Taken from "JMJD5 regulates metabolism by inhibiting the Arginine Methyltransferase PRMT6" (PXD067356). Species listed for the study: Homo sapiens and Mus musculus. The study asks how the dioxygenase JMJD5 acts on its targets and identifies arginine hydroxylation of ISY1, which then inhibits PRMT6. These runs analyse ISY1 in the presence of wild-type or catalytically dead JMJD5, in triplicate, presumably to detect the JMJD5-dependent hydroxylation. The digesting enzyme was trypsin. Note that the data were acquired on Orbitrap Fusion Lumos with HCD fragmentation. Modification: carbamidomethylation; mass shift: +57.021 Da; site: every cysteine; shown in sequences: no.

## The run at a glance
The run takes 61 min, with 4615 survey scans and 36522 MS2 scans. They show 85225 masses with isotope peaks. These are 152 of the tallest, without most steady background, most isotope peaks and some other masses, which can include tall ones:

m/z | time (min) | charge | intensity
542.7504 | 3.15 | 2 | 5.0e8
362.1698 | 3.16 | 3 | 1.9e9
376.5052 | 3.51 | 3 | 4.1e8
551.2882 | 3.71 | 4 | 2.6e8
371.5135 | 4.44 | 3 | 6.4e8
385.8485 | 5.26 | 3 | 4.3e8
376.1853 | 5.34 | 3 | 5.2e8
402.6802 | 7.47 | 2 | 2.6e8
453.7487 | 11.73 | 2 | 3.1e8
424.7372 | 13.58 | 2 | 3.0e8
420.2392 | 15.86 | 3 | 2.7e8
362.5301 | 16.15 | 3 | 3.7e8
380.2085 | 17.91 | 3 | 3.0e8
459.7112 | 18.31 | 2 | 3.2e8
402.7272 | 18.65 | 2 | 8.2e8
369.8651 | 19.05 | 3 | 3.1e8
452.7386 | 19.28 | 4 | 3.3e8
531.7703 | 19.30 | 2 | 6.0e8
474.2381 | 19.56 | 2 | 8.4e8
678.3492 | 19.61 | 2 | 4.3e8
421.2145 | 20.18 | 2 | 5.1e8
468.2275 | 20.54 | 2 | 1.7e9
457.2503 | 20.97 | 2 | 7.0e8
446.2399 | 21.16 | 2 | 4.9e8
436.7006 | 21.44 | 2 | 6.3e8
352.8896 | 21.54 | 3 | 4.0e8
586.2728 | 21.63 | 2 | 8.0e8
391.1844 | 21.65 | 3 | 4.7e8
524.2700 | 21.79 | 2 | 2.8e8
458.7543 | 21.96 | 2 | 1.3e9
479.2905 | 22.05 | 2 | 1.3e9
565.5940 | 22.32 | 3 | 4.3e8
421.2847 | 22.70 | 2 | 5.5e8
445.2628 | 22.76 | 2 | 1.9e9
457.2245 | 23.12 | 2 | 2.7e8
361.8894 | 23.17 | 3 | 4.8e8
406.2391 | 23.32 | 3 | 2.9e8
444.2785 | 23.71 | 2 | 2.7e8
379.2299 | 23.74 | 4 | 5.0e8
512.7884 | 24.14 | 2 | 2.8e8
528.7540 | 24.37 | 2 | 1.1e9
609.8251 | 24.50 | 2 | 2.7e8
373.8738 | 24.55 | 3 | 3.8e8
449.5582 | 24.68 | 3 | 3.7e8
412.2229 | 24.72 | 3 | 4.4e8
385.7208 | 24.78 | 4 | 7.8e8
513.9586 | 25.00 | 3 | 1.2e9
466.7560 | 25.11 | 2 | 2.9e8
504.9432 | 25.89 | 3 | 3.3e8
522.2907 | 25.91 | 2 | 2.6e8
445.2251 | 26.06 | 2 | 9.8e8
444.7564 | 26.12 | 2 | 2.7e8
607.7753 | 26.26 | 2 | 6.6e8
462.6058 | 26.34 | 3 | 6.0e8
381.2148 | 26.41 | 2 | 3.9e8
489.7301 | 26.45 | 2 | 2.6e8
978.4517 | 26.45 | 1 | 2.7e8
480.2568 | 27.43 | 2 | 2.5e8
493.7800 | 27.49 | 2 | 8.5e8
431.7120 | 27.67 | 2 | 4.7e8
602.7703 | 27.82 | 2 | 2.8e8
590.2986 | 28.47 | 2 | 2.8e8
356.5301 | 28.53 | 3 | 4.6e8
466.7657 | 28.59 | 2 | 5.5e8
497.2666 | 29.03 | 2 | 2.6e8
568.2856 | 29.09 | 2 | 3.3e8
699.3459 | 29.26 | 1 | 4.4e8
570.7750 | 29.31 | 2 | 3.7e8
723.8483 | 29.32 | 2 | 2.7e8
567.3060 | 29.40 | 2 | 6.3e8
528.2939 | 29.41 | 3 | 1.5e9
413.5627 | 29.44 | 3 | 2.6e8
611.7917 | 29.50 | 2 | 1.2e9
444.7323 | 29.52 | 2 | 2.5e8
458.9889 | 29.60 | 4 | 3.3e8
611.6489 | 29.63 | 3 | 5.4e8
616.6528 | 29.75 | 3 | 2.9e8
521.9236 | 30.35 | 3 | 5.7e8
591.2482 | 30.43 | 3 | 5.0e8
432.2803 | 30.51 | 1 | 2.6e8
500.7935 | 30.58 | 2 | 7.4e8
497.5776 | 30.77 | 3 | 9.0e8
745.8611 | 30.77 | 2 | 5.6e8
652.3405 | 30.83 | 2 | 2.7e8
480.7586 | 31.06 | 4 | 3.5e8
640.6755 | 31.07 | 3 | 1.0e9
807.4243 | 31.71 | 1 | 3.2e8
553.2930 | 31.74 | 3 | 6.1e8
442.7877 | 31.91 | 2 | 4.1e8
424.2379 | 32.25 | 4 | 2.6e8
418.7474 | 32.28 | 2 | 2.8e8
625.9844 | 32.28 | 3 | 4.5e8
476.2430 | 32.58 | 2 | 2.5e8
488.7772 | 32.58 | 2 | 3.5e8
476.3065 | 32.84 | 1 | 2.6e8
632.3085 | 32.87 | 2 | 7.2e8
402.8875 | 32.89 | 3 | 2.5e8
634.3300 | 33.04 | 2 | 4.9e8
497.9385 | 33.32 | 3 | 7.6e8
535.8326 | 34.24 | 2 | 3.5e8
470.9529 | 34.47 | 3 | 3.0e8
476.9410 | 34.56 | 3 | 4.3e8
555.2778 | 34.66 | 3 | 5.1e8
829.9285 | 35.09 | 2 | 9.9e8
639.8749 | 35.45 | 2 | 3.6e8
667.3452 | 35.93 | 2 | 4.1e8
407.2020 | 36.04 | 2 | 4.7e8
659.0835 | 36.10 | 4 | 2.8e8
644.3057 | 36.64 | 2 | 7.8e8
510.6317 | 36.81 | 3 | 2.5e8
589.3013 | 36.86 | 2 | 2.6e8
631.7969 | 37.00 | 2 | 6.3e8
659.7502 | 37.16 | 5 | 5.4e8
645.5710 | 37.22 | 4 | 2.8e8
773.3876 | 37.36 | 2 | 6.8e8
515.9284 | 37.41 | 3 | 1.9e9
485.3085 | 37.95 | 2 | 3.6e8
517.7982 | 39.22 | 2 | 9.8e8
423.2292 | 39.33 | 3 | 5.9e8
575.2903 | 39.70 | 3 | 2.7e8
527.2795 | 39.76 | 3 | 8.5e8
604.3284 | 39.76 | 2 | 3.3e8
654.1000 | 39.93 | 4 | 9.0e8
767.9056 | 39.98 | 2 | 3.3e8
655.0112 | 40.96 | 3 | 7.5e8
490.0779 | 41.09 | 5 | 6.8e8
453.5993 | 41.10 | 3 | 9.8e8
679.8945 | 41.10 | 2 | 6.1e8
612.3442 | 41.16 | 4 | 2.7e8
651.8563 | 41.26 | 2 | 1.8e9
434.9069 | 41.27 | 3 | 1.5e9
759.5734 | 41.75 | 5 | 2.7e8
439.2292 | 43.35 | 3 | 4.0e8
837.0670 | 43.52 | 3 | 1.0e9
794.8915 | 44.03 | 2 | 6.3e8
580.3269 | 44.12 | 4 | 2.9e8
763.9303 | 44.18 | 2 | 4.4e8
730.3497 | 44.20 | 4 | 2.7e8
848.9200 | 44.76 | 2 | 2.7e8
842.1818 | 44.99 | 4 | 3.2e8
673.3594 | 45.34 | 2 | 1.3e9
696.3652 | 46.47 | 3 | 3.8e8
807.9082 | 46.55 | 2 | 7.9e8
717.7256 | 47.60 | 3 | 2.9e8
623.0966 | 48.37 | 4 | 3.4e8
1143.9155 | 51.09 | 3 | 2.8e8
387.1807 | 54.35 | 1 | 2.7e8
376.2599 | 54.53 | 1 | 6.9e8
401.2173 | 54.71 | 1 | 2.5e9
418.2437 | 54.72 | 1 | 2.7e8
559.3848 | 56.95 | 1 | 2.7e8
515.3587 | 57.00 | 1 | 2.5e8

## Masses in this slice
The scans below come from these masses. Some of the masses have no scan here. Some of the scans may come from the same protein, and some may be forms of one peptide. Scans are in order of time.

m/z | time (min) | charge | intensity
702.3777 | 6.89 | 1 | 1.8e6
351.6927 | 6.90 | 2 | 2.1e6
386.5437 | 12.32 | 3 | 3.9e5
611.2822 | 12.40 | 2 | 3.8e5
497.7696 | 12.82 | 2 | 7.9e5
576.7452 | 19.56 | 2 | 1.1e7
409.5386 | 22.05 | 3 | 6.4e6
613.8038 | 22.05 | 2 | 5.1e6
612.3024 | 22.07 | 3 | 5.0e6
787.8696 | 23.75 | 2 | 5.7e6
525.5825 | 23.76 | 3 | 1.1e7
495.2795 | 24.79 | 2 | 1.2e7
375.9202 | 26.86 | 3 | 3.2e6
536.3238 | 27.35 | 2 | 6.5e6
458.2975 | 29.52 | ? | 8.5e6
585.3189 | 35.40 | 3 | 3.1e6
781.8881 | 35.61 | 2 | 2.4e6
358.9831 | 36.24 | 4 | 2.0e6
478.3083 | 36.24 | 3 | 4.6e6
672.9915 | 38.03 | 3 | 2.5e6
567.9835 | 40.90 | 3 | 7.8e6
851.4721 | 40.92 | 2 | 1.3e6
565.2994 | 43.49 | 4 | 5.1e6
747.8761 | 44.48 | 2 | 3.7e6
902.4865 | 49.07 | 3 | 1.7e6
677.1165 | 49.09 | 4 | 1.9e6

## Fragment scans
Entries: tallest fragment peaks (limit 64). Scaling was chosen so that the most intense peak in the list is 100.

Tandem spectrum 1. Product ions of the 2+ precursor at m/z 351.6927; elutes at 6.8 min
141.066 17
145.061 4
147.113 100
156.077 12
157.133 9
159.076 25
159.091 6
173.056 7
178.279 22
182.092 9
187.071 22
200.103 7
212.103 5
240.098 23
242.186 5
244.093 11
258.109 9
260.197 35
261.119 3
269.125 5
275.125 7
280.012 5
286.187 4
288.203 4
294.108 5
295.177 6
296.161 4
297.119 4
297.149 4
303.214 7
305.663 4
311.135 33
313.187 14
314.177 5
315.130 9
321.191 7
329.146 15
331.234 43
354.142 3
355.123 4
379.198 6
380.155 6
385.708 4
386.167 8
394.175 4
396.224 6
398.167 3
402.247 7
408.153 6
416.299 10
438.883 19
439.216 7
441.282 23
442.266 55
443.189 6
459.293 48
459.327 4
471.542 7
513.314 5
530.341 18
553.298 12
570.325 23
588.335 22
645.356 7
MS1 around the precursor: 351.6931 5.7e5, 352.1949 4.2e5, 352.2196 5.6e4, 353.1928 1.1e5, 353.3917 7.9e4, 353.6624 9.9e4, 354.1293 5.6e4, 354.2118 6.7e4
Top hit: GGEQAIK (99%)
Source protein: DnaJ homolog subfamily A member 1 (DNAJA1, P31689) (or a close relative)
Fragment matches: y1 147.113, internal-GE-CO 159.076, internal-GE 187.071, internal-QA 200.103, internal-EQ-H2O 240.098, y2-H2O 242.186, b3 244.093, internal-EQ 258.109, y2 260.197, internal-GEQ-H2O 297.119, internal-EQA-H2O 311.135, internal-QAI 313.187, y6-H2O^2 314.177, internal-GEQ 315.130, internal-EQA 329.146, y3 331.234, b4-H2O 354.142, b4-NH3 355.123, internal-GEQA 386.167, y4-H2O 441.282, y4-NH3 442.266, b5 443.189, y4 459.293, y5-H2O 570.325, y5 588.335, y6 645.356

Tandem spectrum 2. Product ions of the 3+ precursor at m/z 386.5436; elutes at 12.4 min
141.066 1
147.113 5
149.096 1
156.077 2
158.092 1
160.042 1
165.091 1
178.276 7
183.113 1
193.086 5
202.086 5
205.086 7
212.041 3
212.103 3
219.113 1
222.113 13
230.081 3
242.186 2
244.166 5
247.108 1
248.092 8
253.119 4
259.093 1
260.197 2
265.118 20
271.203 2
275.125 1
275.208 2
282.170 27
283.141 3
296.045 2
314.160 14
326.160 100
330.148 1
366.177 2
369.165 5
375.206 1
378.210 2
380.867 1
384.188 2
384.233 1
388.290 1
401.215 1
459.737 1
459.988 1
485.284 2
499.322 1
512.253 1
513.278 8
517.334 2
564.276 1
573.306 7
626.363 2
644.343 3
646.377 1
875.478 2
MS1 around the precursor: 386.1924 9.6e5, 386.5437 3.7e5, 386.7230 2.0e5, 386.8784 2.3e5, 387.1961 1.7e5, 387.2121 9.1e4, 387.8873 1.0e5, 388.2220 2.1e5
Top hit: PNATQEELKK (90%)
Source protein: DnaJ homolog subfamily A member 1 (DNAJA1, P31689)
Fragment matches: y1 147.113, b2 212.103, y2 275.208, b3 283.141, b4-H2O 366.177, prec-NH3^3 380.867, b4 384.188, y3 388.290, y4-H2O 499.322, y4 517.334, y5 646.377, y7 875.478

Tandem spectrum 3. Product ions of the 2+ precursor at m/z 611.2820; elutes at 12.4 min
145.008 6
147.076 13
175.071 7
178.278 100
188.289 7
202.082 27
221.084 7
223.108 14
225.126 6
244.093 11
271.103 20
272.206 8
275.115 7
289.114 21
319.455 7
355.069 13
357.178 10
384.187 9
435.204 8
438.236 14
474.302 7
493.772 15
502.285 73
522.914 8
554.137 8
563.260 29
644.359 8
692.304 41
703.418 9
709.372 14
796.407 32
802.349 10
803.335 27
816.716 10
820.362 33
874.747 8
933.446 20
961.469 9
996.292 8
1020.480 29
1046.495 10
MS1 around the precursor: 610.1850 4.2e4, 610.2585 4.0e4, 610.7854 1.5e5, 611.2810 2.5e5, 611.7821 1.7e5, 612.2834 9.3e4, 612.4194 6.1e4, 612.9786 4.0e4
Top hit: SNSLQEGACQK (99%)
Source protein: DNA cross-link repair 1A protein (DCLRE1A, Q6PJP8)
Fragment matches: b2 202.082, b3-H2O 271.103, b3 289.114, b4-H2O 384.187, y3 435.204, y5 563.260, y6 692.304, y7-H2O 802.349, y7-NH3 803.335, y7 820.362, y8 933.446, y9 1020.480

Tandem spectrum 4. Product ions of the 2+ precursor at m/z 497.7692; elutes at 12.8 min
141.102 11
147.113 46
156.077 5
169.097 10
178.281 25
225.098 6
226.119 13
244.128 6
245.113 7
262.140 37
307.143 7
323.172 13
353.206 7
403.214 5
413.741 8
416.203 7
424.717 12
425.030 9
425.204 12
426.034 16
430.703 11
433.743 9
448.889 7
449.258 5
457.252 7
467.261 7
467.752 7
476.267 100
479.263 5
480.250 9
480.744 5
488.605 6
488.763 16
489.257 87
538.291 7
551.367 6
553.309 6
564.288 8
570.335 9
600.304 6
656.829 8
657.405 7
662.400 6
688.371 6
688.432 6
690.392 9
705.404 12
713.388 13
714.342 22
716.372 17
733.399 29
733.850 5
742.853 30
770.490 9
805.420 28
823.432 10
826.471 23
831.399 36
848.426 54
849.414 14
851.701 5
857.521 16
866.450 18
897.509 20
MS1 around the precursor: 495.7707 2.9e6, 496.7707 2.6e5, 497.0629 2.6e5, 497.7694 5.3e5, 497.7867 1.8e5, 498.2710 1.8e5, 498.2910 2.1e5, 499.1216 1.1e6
Top hit: [Carbamyl]-KRELYDK (90%)
Source protein: DnaJ homolog subfamily A member 1 (DNAJA1, P31689)
Fragment matches: y1 147.113, y2-H2O 244.128, y2-NH3 245.113, y2 262.140, y6-H2O^2 403.214, b6-NH3^2 416.203, b6^2 424.717, y3 425.204, b3 457.252, prec-H2O^2 488.763, prec-NH3^2 489.257, y4 538.291, b4-NH3 553.309, b4 570.335, a5 705.404, b5-NH3 716.372, b5 733.399, y6-H2O 805.420, y6 823.432, b6-NH3 831.399, b6 848.426

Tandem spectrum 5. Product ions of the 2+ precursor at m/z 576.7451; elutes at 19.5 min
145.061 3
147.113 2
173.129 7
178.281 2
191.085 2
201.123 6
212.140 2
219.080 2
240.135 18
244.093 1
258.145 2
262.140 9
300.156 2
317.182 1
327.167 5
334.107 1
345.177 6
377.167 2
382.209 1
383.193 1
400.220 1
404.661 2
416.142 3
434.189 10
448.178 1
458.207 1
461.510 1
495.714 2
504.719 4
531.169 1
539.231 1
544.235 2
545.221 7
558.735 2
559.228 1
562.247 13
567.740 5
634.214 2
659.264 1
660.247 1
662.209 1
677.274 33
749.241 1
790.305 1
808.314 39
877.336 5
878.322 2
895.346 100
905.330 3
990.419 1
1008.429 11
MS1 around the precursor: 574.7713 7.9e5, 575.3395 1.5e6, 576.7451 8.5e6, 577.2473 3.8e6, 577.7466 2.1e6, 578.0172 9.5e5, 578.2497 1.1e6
Top hit: GSLSMDQGDDK (99%)
Source protein: Signal-induced proliferation-associated 1-like protein 1 (SIPA1L1, O43166)
Fragment matches: b2 145.061, y1 147.113, internal-SL-CO 173.129, internal-SM-CO 191.085, internal-SL 201.123, internal-SM 219.080, b3-H2O 240.135, internal-DQ 244.093, b3 258.145, y2 262.140, a4 317.182, b4-H2O 327.167, internal-SMD 334.107, b4 345.177, y3 377.167, y7^2 404.661, internal-DQGD 416.142, y4 434.189, y8^2 448.178, b5-H2O 458.207, y9-H2O^2 495.714, y9^2 504.719, y10-H2O^2 539.231, y5-H2O 544.235, y5-NH3 545.221, y5 562.247, prec-H2O^2 567.740, y6-H2O 659.264, y6-NH3 660.247, y6 677.274, y7-H2O 790.305, y7 808.314, y8-H2O 877.336, y8-NH3 878.322, y8 895.346, y9-H2O 990.419, y9 1008.429

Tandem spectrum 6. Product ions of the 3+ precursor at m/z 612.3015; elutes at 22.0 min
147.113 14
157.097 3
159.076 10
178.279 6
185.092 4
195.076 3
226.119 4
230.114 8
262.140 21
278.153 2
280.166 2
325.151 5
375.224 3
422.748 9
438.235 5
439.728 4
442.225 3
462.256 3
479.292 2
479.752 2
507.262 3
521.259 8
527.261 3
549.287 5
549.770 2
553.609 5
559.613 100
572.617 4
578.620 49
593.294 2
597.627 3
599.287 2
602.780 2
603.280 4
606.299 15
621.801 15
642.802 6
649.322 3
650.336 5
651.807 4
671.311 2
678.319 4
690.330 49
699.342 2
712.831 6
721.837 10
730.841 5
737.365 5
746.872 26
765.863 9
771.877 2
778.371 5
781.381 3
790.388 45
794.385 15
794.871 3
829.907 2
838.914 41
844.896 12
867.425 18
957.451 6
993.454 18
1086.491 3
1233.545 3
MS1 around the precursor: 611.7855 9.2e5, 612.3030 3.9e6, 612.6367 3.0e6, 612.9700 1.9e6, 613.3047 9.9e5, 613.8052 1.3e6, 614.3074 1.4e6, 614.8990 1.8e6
Top hit: TGPSLHREYGSTSSIDK (99%)
Source protein: Signal-induced proliferation-associated 1-like protein 1 (SIPA1L1, O43166)
Fragment matches: y1 147.113, internal-PS-CO 157.097, b2 159.076, internal-PS 185.092, y2 262.140, b4-H2O 325.151, y3 375.224, b5-H2O 438.235, b8^2 439.728, y4 462.256, b9^2 521.259, y14^3 527.261, y5 549.287, b10^2 549.770, y15^3 559.613, y16^3 578.620, prec-H2O^3 606.299, y11^2 621.801, y6 650.336, b13-H2O^2 678.319, y12^2 690.330, b14-H2O^2 721.837, b14^2 730.841, y7 737.365, y13^2 746.872, b15-H2O^2 778.371, y14-H2O^2 781.381, y14^2 790.388, y8 794.385, y15-H2O^2 829.907, y15^2 838.914, b16^2 844.896, y16^2 867.425, y9 957.451, y10 1086.491

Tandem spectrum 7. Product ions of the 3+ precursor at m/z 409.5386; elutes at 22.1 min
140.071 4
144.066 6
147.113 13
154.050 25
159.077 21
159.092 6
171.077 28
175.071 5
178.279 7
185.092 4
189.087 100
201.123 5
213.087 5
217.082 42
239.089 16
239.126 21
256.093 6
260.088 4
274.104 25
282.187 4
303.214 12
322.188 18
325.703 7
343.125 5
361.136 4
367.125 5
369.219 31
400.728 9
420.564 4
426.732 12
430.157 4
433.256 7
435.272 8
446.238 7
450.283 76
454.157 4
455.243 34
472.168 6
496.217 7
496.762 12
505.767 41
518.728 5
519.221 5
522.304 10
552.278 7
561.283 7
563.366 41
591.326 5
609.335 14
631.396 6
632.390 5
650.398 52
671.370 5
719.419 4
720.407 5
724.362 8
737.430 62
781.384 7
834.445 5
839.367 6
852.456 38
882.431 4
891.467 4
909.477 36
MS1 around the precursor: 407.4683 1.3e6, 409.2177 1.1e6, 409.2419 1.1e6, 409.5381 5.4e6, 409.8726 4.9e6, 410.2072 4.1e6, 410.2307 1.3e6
Top hit: SETGDSSIFRK (99%)
Source protein: Signal-induced proliferation-associated 1-like protein 1 (SIPA1L1, O43166)
Fragment matches: y1 147.113, internal-TG 159.077, internal-SS 175.071, a2 189.087, internal-SI 201.123, b2 217.082, internal-TGD-H2O 256.093, internal-GDS 260.088, internal-TGD 274.104, y4^2 282.187, y2 303.214, y5^2 325.703, internal-TGDS 361.136, y6^2 369.219, y7^2 426.732, y3-NH3 433.256, y8-H2O^2 446.238, y3 450.283, y8^2 455.243, b5-H2O 472.168, y9-H2O^2 496.762, y9^2 505.767, y10-H2O^2 561.283, y4 563.366, y5-H2O 632.390, y5 650.398, y6-H2O 719.419, y6-NH3 720.407, y6 737.430, y7-H2O 834.445, y7 852.456, y8-H2O 891.467, y8 909.477

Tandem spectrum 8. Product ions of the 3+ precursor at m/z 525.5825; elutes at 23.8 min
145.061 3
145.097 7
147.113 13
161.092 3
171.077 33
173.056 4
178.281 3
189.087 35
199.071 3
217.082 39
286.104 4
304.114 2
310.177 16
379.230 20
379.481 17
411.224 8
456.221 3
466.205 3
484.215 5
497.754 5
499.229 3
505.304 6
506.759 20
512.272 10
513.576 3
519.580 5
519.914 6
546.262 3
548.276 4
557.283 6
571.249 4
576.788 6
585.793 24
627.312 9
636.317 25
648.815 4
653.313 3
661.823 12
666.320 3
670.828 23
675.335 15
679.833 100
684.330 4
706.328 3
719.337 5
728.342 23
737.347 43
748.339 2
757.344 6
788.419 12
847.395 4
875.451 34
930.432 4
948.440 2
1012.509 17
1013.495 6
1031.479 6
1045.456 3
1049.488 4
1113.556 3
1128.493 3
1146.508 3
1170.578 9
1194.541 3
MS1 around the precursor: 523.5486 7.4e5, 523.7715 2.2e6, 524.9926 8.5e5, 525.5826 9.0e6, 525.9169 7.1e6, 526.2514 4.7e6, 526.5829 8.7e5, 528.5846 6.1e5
Top hit: TDSTGTHSLYTTYK (99%)
Source protein: Signal-induced proliferation-associated 1-like protein 1 (SIPA1L1, O43166) (or a close relative)
Fragment matches: y1 147.113, a2 189.087, b2-H2O 199.071, b2 217.082, b3-H2O 286.104, b3 304.114, y2 310.177, y3 411.224, y8-H2O^2 497.754, y8^2 506.759, y4 512.272, prec-H2O^3 519.580, prec-H2O^3 M+1 519.914, y9-H2O^2 548.276, y9^2 557.283, y10-H2O^2 576.788, y10^2 585.793, y11-H2O^2 627.312, y11^2 636.317, y12-H2O^2 670.828, y5 675.335, y12^2 679.833, y13-H2O^2 728.342, y13^2 737.347, y6 788.419, y7 875.451, y8 1012.509, b10-H2O 1045.456, y9 1113.556, b11-H2O 1146.508, y10 1170.578

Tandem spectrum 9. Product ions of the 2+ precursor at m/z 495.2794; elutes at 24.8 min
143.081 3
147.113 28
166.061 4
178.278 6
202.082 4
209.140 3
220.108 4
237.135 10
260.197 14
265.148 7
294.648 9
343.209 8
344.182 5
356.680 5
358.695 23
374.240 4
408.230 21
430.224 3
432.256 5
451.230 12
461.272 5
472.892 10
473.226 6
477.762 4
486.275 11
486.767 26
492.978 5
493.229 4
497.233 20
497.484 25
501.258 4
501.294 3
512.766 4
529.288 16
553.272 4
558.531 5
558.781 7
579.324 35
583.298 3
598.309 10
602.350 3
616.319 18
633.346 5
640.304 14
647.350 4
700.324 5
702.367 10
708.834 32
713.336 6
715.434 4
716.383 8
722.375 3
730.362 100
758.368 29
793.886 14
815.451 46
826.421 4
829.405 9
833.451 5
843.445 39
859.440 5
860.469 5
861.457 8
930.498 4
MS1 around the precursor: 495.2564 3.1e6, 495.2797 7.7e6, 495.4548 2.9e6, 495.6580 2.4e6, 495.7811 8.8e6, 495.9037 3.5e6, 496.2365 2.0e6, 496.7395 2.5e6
Top hit: RSVWSNLK (99%)
Source protein: Small ribosomal subunit protein uS5m (MRPS5, P82675)
Fragment matches: y1 147.113, internal-SN 202.082, y2 260.197, b4^2 265.148, b3 343.209, b6-H2O^2 356.680, y3 374.240, y4 461.272, prec-H2O^2 486.275, prec-NH3^2 486.767, a4 501.294, b4 529.288, b5-H2O 598.309, b5 616.319, y5 647.350, a6 702.367, b6-NH3 713.336, b6 730.362, a7 815.451, b7-NH3 826.421, y7 833.451, b7 843.445

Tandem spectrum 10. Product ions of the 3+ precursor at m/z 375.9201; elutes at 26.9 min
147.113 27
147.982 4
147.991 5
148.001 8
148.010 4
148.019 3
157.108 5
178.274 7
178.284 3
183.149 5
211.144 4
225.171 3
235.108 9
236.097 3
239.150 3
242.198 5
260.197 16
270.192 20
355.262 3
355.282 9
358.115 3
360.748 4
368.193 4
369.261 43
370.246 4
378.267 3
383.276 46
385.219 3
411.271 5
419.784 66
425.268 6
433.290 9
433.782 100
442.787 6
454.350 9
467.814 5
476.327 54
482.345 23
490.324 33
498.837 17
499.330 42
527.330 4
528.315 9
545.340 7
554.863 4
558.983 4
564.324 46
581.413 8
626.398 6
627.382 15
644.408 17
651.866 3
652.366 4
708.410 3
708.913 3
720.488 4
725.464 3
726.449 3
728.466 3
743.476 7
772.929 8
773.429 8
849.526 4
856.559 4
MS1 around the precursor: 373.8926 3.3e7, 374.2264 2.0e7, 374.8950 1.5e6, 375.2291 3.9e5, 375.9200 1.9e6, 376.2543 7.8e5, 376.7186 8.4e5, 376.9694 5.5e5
Top hit: RLLVVRELK (99%)
Source protein: Elongator complex protein 1 (ELP1, O95163)
Fragment matches: y1 147.113, a2 242.198, y2 260.197, b2 270.192, a3 355.282, b6-NH3^2 360.748, b6^2 369.261, prec-NH3^3 370.246, b3 383.276, internal-VRE 385.219, b7-NH3^2 425.268, b7^2 433.782, a4 454.350, b4 482.345, b8^2 490.324, y4-H2O 527.330, y4-NH3 528.315, y4 545.340, b5 581.413, y5-H2O 626.398, y5-NH3 627.382, y5 644.408, b6-NH3 720.488, y6-H2O 725.464, y6-NH3 726.449, y6 743.476, b7-NH3 849.526, y7 856.559

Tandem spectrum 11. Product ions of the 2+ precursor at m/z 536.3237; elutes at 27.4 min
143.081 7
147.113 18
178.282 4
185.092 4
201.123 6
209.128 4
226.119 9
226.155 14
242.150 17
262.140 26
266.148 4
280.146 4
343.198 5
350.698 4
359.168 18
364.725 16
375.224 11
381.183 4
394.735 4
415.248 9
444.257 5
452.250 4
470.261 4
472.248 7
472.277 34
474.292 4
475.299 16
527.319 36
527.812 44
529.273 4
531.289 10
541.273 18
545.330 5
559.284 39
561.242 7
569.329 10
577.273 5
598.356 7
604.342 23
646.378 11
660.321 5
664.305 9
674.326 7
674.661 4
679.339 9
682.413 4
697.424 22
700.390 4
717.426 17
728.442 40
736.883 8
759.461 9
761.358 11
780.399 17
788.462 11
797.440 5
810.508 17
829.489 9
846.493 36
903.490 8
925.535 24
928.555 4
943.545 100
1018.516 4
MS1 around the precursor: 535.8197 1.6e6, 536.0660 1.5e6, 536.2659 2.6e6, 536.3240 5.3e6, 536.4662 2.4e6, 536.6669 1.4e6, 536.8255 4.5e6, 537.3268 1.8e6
Top hit: KPSLTAVIDK (99%)
Source protein: Mediator of RNA polymerase II transcription subunit 1 (MED1, Q15648)
Fragment matches: y1 147.113, internal-PS 185.092, internal-SL 201.123, b2-NH3 209.128, b2 226.155, y2 262.140, y3 375.224, internal-PSLTA 470.261, y9^2 472.277, y4 474.292, b5 527.319, prec-NH3^2 527.812, y5 545.330, internal-PSLTAV 569.329, b6 598.356, y6 646.378, b7 697.424, y7 759.461, b8 810.508, y8 846.493, b9 925.535, y9 943.545
Probably co-isolated: SRDLSPPDNHLSPQNDDALETRAK (5+), giving b3 359.168, b4 472.248, y4 475.299, b5 559.284, y5 604.342, y6 717.426, y7 788.462, y8 903.490, y9 1018.516

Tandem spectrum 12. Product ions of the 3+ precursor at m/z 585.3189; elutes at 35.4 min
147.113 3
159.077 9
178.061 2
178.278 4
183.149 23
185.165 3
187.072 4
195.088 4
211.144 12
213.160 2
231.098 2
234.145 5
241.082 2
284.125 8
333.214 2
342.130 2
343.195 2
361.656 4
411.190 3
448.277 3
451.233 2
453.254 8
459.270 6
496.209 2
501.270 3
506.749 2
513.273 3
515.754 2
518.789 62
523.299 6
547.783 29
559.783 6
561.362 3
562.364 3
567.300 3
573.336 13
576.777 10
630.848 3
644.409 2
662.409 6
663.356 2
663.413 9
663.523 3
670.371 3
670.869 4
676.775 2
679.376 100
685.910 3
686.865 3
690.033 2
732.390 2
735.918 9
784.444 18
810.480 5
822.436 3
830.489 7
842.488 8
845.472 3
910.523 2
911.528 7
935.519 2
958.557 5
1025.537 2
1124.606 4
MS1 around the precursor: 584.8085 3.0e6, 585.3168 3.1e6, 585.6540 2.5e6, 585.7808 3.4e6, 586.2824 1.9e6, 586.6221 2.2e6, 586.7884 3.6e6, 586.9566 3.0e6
Top hit: DAPLPDGRSLQGTLVSK (99%)
Source protein: Mediator of RNA polymerase II transcription subunit 1 (MED1, Q15648)
Fragment matches: y1 147.113, a2 159.077, b2 187.072, y2 234.145, b3 284.125, y3 333.214, y15^3 523.299, y11^2 573.336, y12^2 630.848, y13-H2O^2 670.371, y13-NH3^2 670.869, y13^2 679.376, y14^2 735.918, y15^2 784.444
Probably co-isolated: EETFTLSTIK (2+), giving y4 448.277, y5 561.362, y6 662.409, y8 910.523

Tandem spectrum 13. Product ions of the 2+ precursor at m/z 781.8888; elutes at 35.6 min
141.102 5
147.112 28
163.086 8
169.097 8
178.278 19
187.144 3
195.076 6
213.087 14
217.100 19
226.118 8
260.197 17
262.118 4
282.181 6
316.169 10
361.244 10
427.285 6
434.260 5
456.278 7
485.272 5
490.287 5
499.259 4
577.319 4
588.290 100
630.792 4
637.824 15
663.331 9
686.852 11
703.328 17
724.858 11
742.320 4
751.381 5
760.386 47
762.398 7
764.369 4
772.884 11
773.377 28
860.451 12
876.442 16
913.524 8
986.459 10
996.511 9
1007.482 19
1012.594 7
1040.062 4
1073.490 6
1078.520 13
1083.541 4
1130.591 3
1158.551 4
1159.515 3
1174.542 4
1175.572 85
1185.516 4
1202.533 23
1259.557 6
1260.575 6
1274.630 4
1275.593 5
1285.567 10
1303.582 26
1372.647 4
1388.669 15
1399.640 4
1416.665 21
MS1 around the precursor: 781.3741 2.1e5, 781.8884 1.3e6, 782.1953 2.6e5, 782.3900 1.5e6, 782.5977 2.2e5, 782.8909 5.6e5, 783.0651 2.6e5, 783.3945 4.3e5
Top hit: [Carbamyl]-FNQNRPWSETIK (90%)
Source protein: Mediator of RNA polymerase II transcription subunit 1 (MED1, Q15648)
Fragment matches: y1 147.112, a1 163.086, y2 260.197, y3 361.244, y4 490.287, y5 577.319, y11^2 686.852, b5 703.328, prec-H2O^2 772.884, prec-NH3^2 773.377, y7 860.451, b7 986.459, b8 1073.490, y9 1130.591, a9 1174.542, b9-NH3 1185.516, b9 1202.533, a10 1275.593, b10-H2O 1285.567, b10 1303.582, a11 1388.669, b11-NH3 1399.640, b11 1416.665

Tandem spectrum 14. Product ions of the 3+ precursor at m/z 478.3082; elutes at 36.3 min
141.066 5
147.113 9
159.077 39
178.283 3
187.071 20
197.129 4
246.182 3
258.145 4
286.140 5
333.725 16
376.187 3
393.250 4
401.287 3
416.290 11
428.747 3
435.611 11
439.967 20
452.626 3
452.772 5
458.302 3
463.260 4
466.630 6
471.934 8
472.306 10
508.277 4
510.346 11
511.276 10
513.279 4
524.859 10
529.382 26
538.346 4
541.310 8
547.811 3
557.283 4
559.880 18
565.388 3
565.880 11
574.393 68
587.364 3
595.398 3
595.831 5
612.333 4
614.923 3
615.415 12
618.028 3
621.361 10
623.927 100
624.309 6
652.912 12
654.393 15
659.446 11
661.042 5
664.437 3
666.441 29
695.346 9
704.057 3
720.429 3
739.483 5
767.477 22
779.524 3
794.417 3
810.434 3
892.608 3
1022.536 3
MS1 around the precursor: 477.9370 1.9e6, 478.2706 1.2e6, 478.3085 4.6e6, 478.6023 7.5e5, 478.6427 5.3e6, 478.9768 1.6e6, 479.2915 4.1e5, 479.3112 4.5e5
Top hit: DAVVRLIHLRLK (99%)
Source protein: Differentially expressed in FDCP 8 homolog (DEF8, Q6ZN54)
Fragment matches: y1 147.113, a2 159.077, b2 187.071, a3 258.145, b3 286.140, y5^2 333.725, y10^3 416.290, y11^3 439.967, b8^2 452.772, prec-H2O^3 472.306, y8^2 524.859, y4 529.382, b5 541.310, y9-NH3^2 565.880, y9^2 574.393, b10^2 587.364, y10-NH3^2 615.415, y10^2 623.927, b6 654.393, y11^2 659.446, y5 666.441, a7 739.483, b7 767.477, y6 779.524, y7 892.608

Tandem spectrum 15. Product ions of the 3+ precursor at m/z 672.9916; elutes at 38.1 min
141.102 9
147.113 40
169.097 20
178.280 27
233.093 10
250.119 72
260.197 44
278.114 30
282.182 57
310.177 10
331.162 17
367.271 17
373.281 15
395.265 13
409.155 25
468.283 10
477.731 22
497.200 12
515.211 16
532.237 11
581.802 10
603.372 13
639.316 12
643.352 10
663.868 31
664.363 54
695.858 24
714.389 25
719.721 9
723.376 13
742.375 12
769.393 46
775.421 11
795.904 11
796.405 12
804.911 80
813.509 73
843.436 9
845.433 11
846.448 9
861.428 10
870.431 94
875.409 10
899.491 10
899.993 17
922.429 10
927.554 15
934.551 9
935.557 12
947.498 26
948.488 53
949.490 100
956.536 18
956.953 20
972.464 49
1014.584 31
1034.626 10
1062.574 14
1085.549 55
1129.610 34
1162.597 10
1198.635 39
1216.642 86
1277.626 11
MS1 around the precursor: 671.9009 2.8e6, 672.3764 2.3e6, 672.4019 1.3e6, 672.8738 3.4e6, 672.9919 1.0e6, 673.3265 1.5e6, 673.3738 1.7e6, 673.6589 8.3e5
Top hit: NYMAFLDSQTATFSRHK (99%)
Source protein: Elongator complex protein 1 (ELP1, O95163)
Fragment matches: y1 147.113, a2 250.119, b2 278.114, b3 409.155, y10^2 581.802, y11^2 639.316, y12^2 695.858, y13^2 769.393, y6 775.421, y14-H2O^2 795.904, y14-NH3^2 796.405, y14^2 804.911, y15-H2O^2 861.428, y15^2 870.431, y8 947.498, y10 1162.597, y11 1277.626

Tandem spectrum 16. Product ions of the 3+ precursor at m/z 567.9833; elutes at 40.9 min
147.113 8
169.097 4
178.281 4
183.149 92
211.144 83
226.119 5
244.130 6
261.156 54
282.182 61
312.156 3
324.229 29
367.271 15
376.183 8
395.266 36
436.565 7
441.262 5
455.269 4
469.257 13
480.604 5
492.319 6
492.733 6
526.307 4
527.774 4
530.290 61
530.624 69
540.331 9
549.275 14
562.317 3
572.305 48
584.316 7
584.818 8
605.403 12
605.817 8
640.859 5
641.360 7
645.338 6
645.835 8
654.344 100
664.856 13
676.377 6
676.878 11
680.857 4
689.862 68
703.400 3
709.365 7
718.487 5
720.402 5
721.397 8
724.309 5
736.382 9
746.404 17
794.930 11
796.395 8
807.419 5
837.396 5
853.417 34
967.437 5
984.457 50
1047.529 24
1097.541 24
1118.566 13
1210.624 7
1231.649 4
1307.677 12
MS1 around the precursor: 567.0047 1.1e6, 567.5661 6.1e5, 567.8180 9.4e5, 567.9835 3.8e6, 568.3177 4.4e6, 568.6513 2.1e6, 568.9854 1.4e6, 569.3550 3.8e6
Top hit: LPIAPLIMGSHPVDNK (99%)
Source protein: Mediator of RNA polymerase II transcription subunit 1 (MED1, Q15648)
Fragment matches: y1 147.113, internal-AP 169.097, a2 183.149, b2 211.144, y2-NH3 244.130, y2 261.156, internal-PIA 282.182, internal-PVD 312.156, b3 324.229, a4 367.271, y3 376.183, b4 395.266, internal-PLIM 455.269, b5 492.319, y9^2 492.733, y15^3 530.290, y15^3 M+1 530.624, y10^2 549.275, y5 572.305, b6 605.403, y11^2 605.817, y12-H2O^2 645.338, y12-NH3^2 645.835, y12^2 654.344, y13-H2O^2 680.857, y13^2 689.862, y6 709.365, b7 718.487, b14^2 721.397, y14^2 746.404, y15^2 794.930, y7 796.395, y8 853.417, y9-NH3 967.437, y9 984.457, y10 1097.541, y11 1210.624, y12 1307.677

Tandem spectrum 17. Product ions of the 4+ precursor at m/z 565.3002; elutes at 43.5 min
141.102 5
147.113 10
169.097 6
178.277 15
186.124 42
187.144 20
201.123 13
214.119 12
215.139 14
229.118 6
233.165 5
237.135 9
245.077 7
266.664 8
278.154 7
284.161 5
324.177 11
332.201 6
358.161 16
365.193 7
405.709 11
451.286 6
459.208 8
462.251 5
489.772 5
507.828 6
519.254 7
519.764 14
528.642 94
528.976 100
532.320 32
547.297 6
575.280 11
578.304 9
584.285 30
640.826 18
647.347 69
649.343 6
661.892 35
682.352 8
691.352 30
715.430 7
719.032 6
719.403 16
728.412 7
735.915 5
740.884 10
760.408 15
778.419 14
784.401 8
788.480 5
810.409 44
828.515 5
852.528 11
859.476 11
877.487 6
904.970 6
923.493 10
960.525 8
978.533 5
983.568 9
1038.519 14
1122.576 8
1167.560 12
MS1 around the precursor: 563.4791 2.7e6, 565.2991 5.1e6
Top hit: NVVHQLSVTLEDLYN[Deamidated]GATRK (99%)
Source protein: DnaJ homolog subfamily A member 1 (DNAJA1, P31689)
Fragment matches: y1 147.113, a2 186.124, internal-TL-CO 187.144, internal-LS 201.123, b2 214.119, internal-TL 215.139, internal-DL 229.118, internal-VH 237.135, internal-ED 245.077, y5^2 266.664, y6^2 324.177, internal-LED 358.161, internal-VHQ 365.193, y7^2 405.709, internal-TLED 459.208, y8^2 462.251, b9^2 489.772, y9^2 519.764, y5 532.320, y10-H2O^2 575.280, b5 578.304, y10^2 584.285, y11^2 640.826, y6 647.347, y17^3 649.343, y12^2 691.352, y13^2 740.884, b7-H2O 760.408, b7 778.419, y14^2 784.401, y7 810.409, b8-H2O 859.476, b8 877.487, y16^2 904.970, y8 923.493, b9-H2O 960.525, b9 978.533, y9 1038.519, y10 1167.560

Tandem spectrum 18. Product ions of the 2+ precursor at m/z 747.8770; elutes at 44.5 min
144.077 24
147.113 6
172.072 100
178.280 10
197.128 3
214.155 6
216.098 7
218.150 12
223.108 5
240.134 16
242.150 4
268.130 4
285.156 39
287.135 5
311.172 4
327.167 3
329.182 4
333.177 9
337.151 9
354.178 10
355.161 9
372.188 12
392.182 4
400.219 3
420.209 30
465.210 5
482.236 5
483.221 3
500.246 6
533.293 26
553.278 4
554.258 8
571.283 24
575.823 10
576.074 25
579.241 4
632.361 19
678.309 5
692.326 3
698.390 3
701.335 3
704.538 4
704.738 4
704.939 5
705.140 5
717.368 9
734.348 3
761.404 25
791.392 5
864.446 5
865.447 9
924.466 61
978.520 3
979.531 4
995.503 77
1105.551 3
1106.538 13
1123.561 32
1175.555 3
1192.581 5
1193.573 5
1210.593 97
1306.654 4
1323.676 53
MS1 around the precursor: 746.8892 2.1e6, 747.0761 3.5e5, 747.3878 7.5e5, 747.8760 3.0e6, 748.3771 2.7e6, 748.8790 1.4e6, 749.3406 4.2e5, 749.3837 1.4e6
Top hit: [Carbamyl]-QISQAYEVLSDAK (85%)
Source protein: DnaJ homolog subfamily A member 1 (DNAJA1, P31689)
Fragment matches: a1 144.077, y1 147.113, b1 172.072, internal-SQ 216.098, y2 218.150, b2-NH3 268.130, b2 285.156, internal-SQA 287.135, internal-ISQ-H2O 311.172, internal-ISQ 329.182, y3 333.177, b3-H2O 354.178, b3-NH3 355.161, b3 372.188, internal-YEV 392.182, internal-ISQA 400.219, y4 420.209, b4-H2O 482.236, b4-NH3 483.221, b4 500.246, y5 533.293, b5-H2O 553.278, b5-NH3 554.258, b5 571.283, y6 632.361, b6 734.348, y7 761.404, y8 924.466, y9 995.503, y10-H2O 1105.551, y10-NH3 1106.538, y10 1123.561, y11-H2O 1192.581, y11-NH3 1193.573, y11 1210.593, y12-NH3 1306.654, y12 1323.676

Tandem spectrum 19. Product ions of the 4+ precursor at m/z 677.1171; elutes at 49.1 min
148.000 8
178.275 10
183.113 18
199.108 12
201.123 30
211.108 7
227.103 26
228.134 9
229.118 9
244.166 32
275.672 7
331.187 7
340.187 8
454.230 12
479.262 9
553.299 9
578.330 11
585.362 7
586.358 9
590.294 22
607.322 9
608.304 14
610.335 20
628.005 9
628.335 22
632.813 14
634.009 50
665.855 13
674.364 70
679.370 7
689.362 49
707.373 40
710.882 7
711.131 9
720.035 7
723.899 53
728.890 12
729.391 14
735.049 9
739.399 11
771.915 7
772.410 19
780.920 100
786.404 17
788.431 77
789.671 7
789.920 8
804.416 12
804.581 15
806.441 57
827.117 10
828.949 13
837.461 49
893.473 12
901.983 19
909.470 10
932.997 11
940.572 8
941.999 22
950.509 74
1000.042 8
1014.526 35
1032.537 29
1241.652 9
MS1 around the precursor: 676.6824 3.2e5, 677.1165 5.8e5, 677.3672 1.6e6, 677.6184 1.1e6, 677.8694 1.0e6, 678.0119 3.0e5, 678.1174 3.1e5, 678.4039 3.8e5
Top hit: EVLEHVVPELNVQCLRLAFNTPK (99%)
Source protein: Signal-induced proliferation-associated 1-like protein 1 (SIPA1L1, O43166)
Fragment matches: internal-TP 199.108, a2 201.123, b2-H2O 211.108, internal-PE 227.103, internal-LN 228.134, b2 229.118, y2 244.166, internal-PEL 340.187, internal-PELN 454.230, internal-VLEH 479.262, internal-PELNV 553.299, b5-H2O 590.294, b5 608.304, y10^2 610.335, y16^3 634.009, y11-NH3^2 665.855, y11^2 674.364, b6-H2O 689.362, b6 707.373, y12^2 723.899, y13-H2O^2 771.915, y13-NH3^2 772.410, y13^2 780.920, b7-H2O 788.431, b7 806.441, y14-NH3^2 828.949, y14^2 837.461, y15-NH3^2 893.473, y15^2 901.983, y16-NH3^2 941.999, y16^2 950.509, y17^2 1000.042, b9-H2O 1014.526, b9 1032.537, b11-H2O 1241.652

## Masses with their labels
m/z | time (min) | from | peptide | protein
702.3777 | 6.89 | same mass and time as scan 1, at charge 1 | GGEQAIK | DNAJA1 (or a close relative)
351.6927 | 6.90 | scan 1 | GGEQAIK | DNAJA1 (or a close relative)
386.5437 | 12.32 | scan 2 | PNATQEELKK | DNAJA1
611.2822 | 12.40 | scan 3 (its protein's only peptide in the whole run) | SNSLQEGACQK | DCLRE1A (rests on one peptide)
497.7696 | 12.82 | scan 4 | [Carbamyl]-KRELYDK | DNAJA1
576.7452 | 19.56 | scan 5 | GSLSMDQGDDK | SIPA1L1
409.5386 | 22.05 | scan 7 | SETGDSSIFRK | SIPA1L1
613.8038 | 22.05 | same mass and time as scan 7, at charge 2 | SETGDSSIFRK | SIPA1L1
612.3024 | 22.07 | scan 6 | TGPSLHREYGSTSSIDK | SIPA1L1
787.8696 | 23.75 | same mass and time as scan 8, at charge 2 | TDSTGTHSLYTTYK | SIPA1L1 (or a close relative)
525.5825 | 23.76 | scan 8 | TDSTGTHSLYTTYK | SIPA1L1 (or a close relative)
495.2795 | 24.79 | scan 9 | RSVWSNLK | MRPS5
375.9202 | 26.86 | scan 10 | RLLVVRELK | ELP1
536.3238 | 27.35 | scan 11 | KPSLTAVIDK | MED1
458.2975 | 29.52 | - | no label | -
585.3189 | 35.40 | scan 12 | DAPLPDGRSLQGTLVSK | MED1
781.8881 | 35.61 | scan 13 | [Carbamyl]-FNQNRPWSETIK | MED1
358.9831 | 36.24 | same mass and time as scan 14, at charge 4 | DAVVRLIHLRLK | DEF8
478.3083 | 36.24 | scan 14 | DAVVRLIHLRLK | DEF8
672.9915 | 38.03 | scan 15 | NYMAFLDSQTATFSRHK | ELP1
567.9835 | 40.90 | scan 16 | LPIAPLIMGSHPVDNK | MED1
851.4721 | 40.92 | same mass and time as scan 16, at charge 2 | LPIAPLIMGSHPVDNK | MED1
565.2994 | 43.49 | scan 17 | NVVHQLSVTLEDLYN[Deamidated]GATRK | DNAJA1
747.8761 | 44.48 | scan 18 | [Carbamyl]-QISQAYEVLSDAK | DNAJA1
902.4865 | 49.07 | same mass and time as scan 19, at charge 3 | EVLEHVVPELNVQCLRLAFNTPK | SIPA1L1
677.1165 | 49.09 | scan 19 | EVLEHVVPELNVQCLRLAFNTPK | SIPA1L1

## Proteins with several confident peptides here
- Scans 1, 2, 4, 17 and 18: 5 peptides of DnaJ homolog subfamily A member 1 (DNAJA1, P31689). These scans cover residues 15-24, 47-73 and 106-125 of its 397 residues. 1 of the peptides could also come from a close relative.
- Scans 5, 6, 7, 8 and 19: 5 peptides of Signal-induced proliferation-associated 1-like protein 1 (SIPA1L1, O43166). These scans cover residues 198-214, 288-298, 396-406, 572-594 and 665-678 of its 1804 residues. 1 of the peptides could also come from a close relative.
- Scans 10 and 15: 2 peptides of Elongator complex protein 1 (ELP1, O95163). These scans cover residues 1119-1135 and 1137-1145 of its 1332 residues.
- Scans 11, 12, 13 and 16: 4 peptides of Mediator of RNA polymerase II transcription subunit 1 (MED1, Q15648). These scans cover residues 27-38, 268-283, 379-395 and 1300-1309 of its 1581 residues.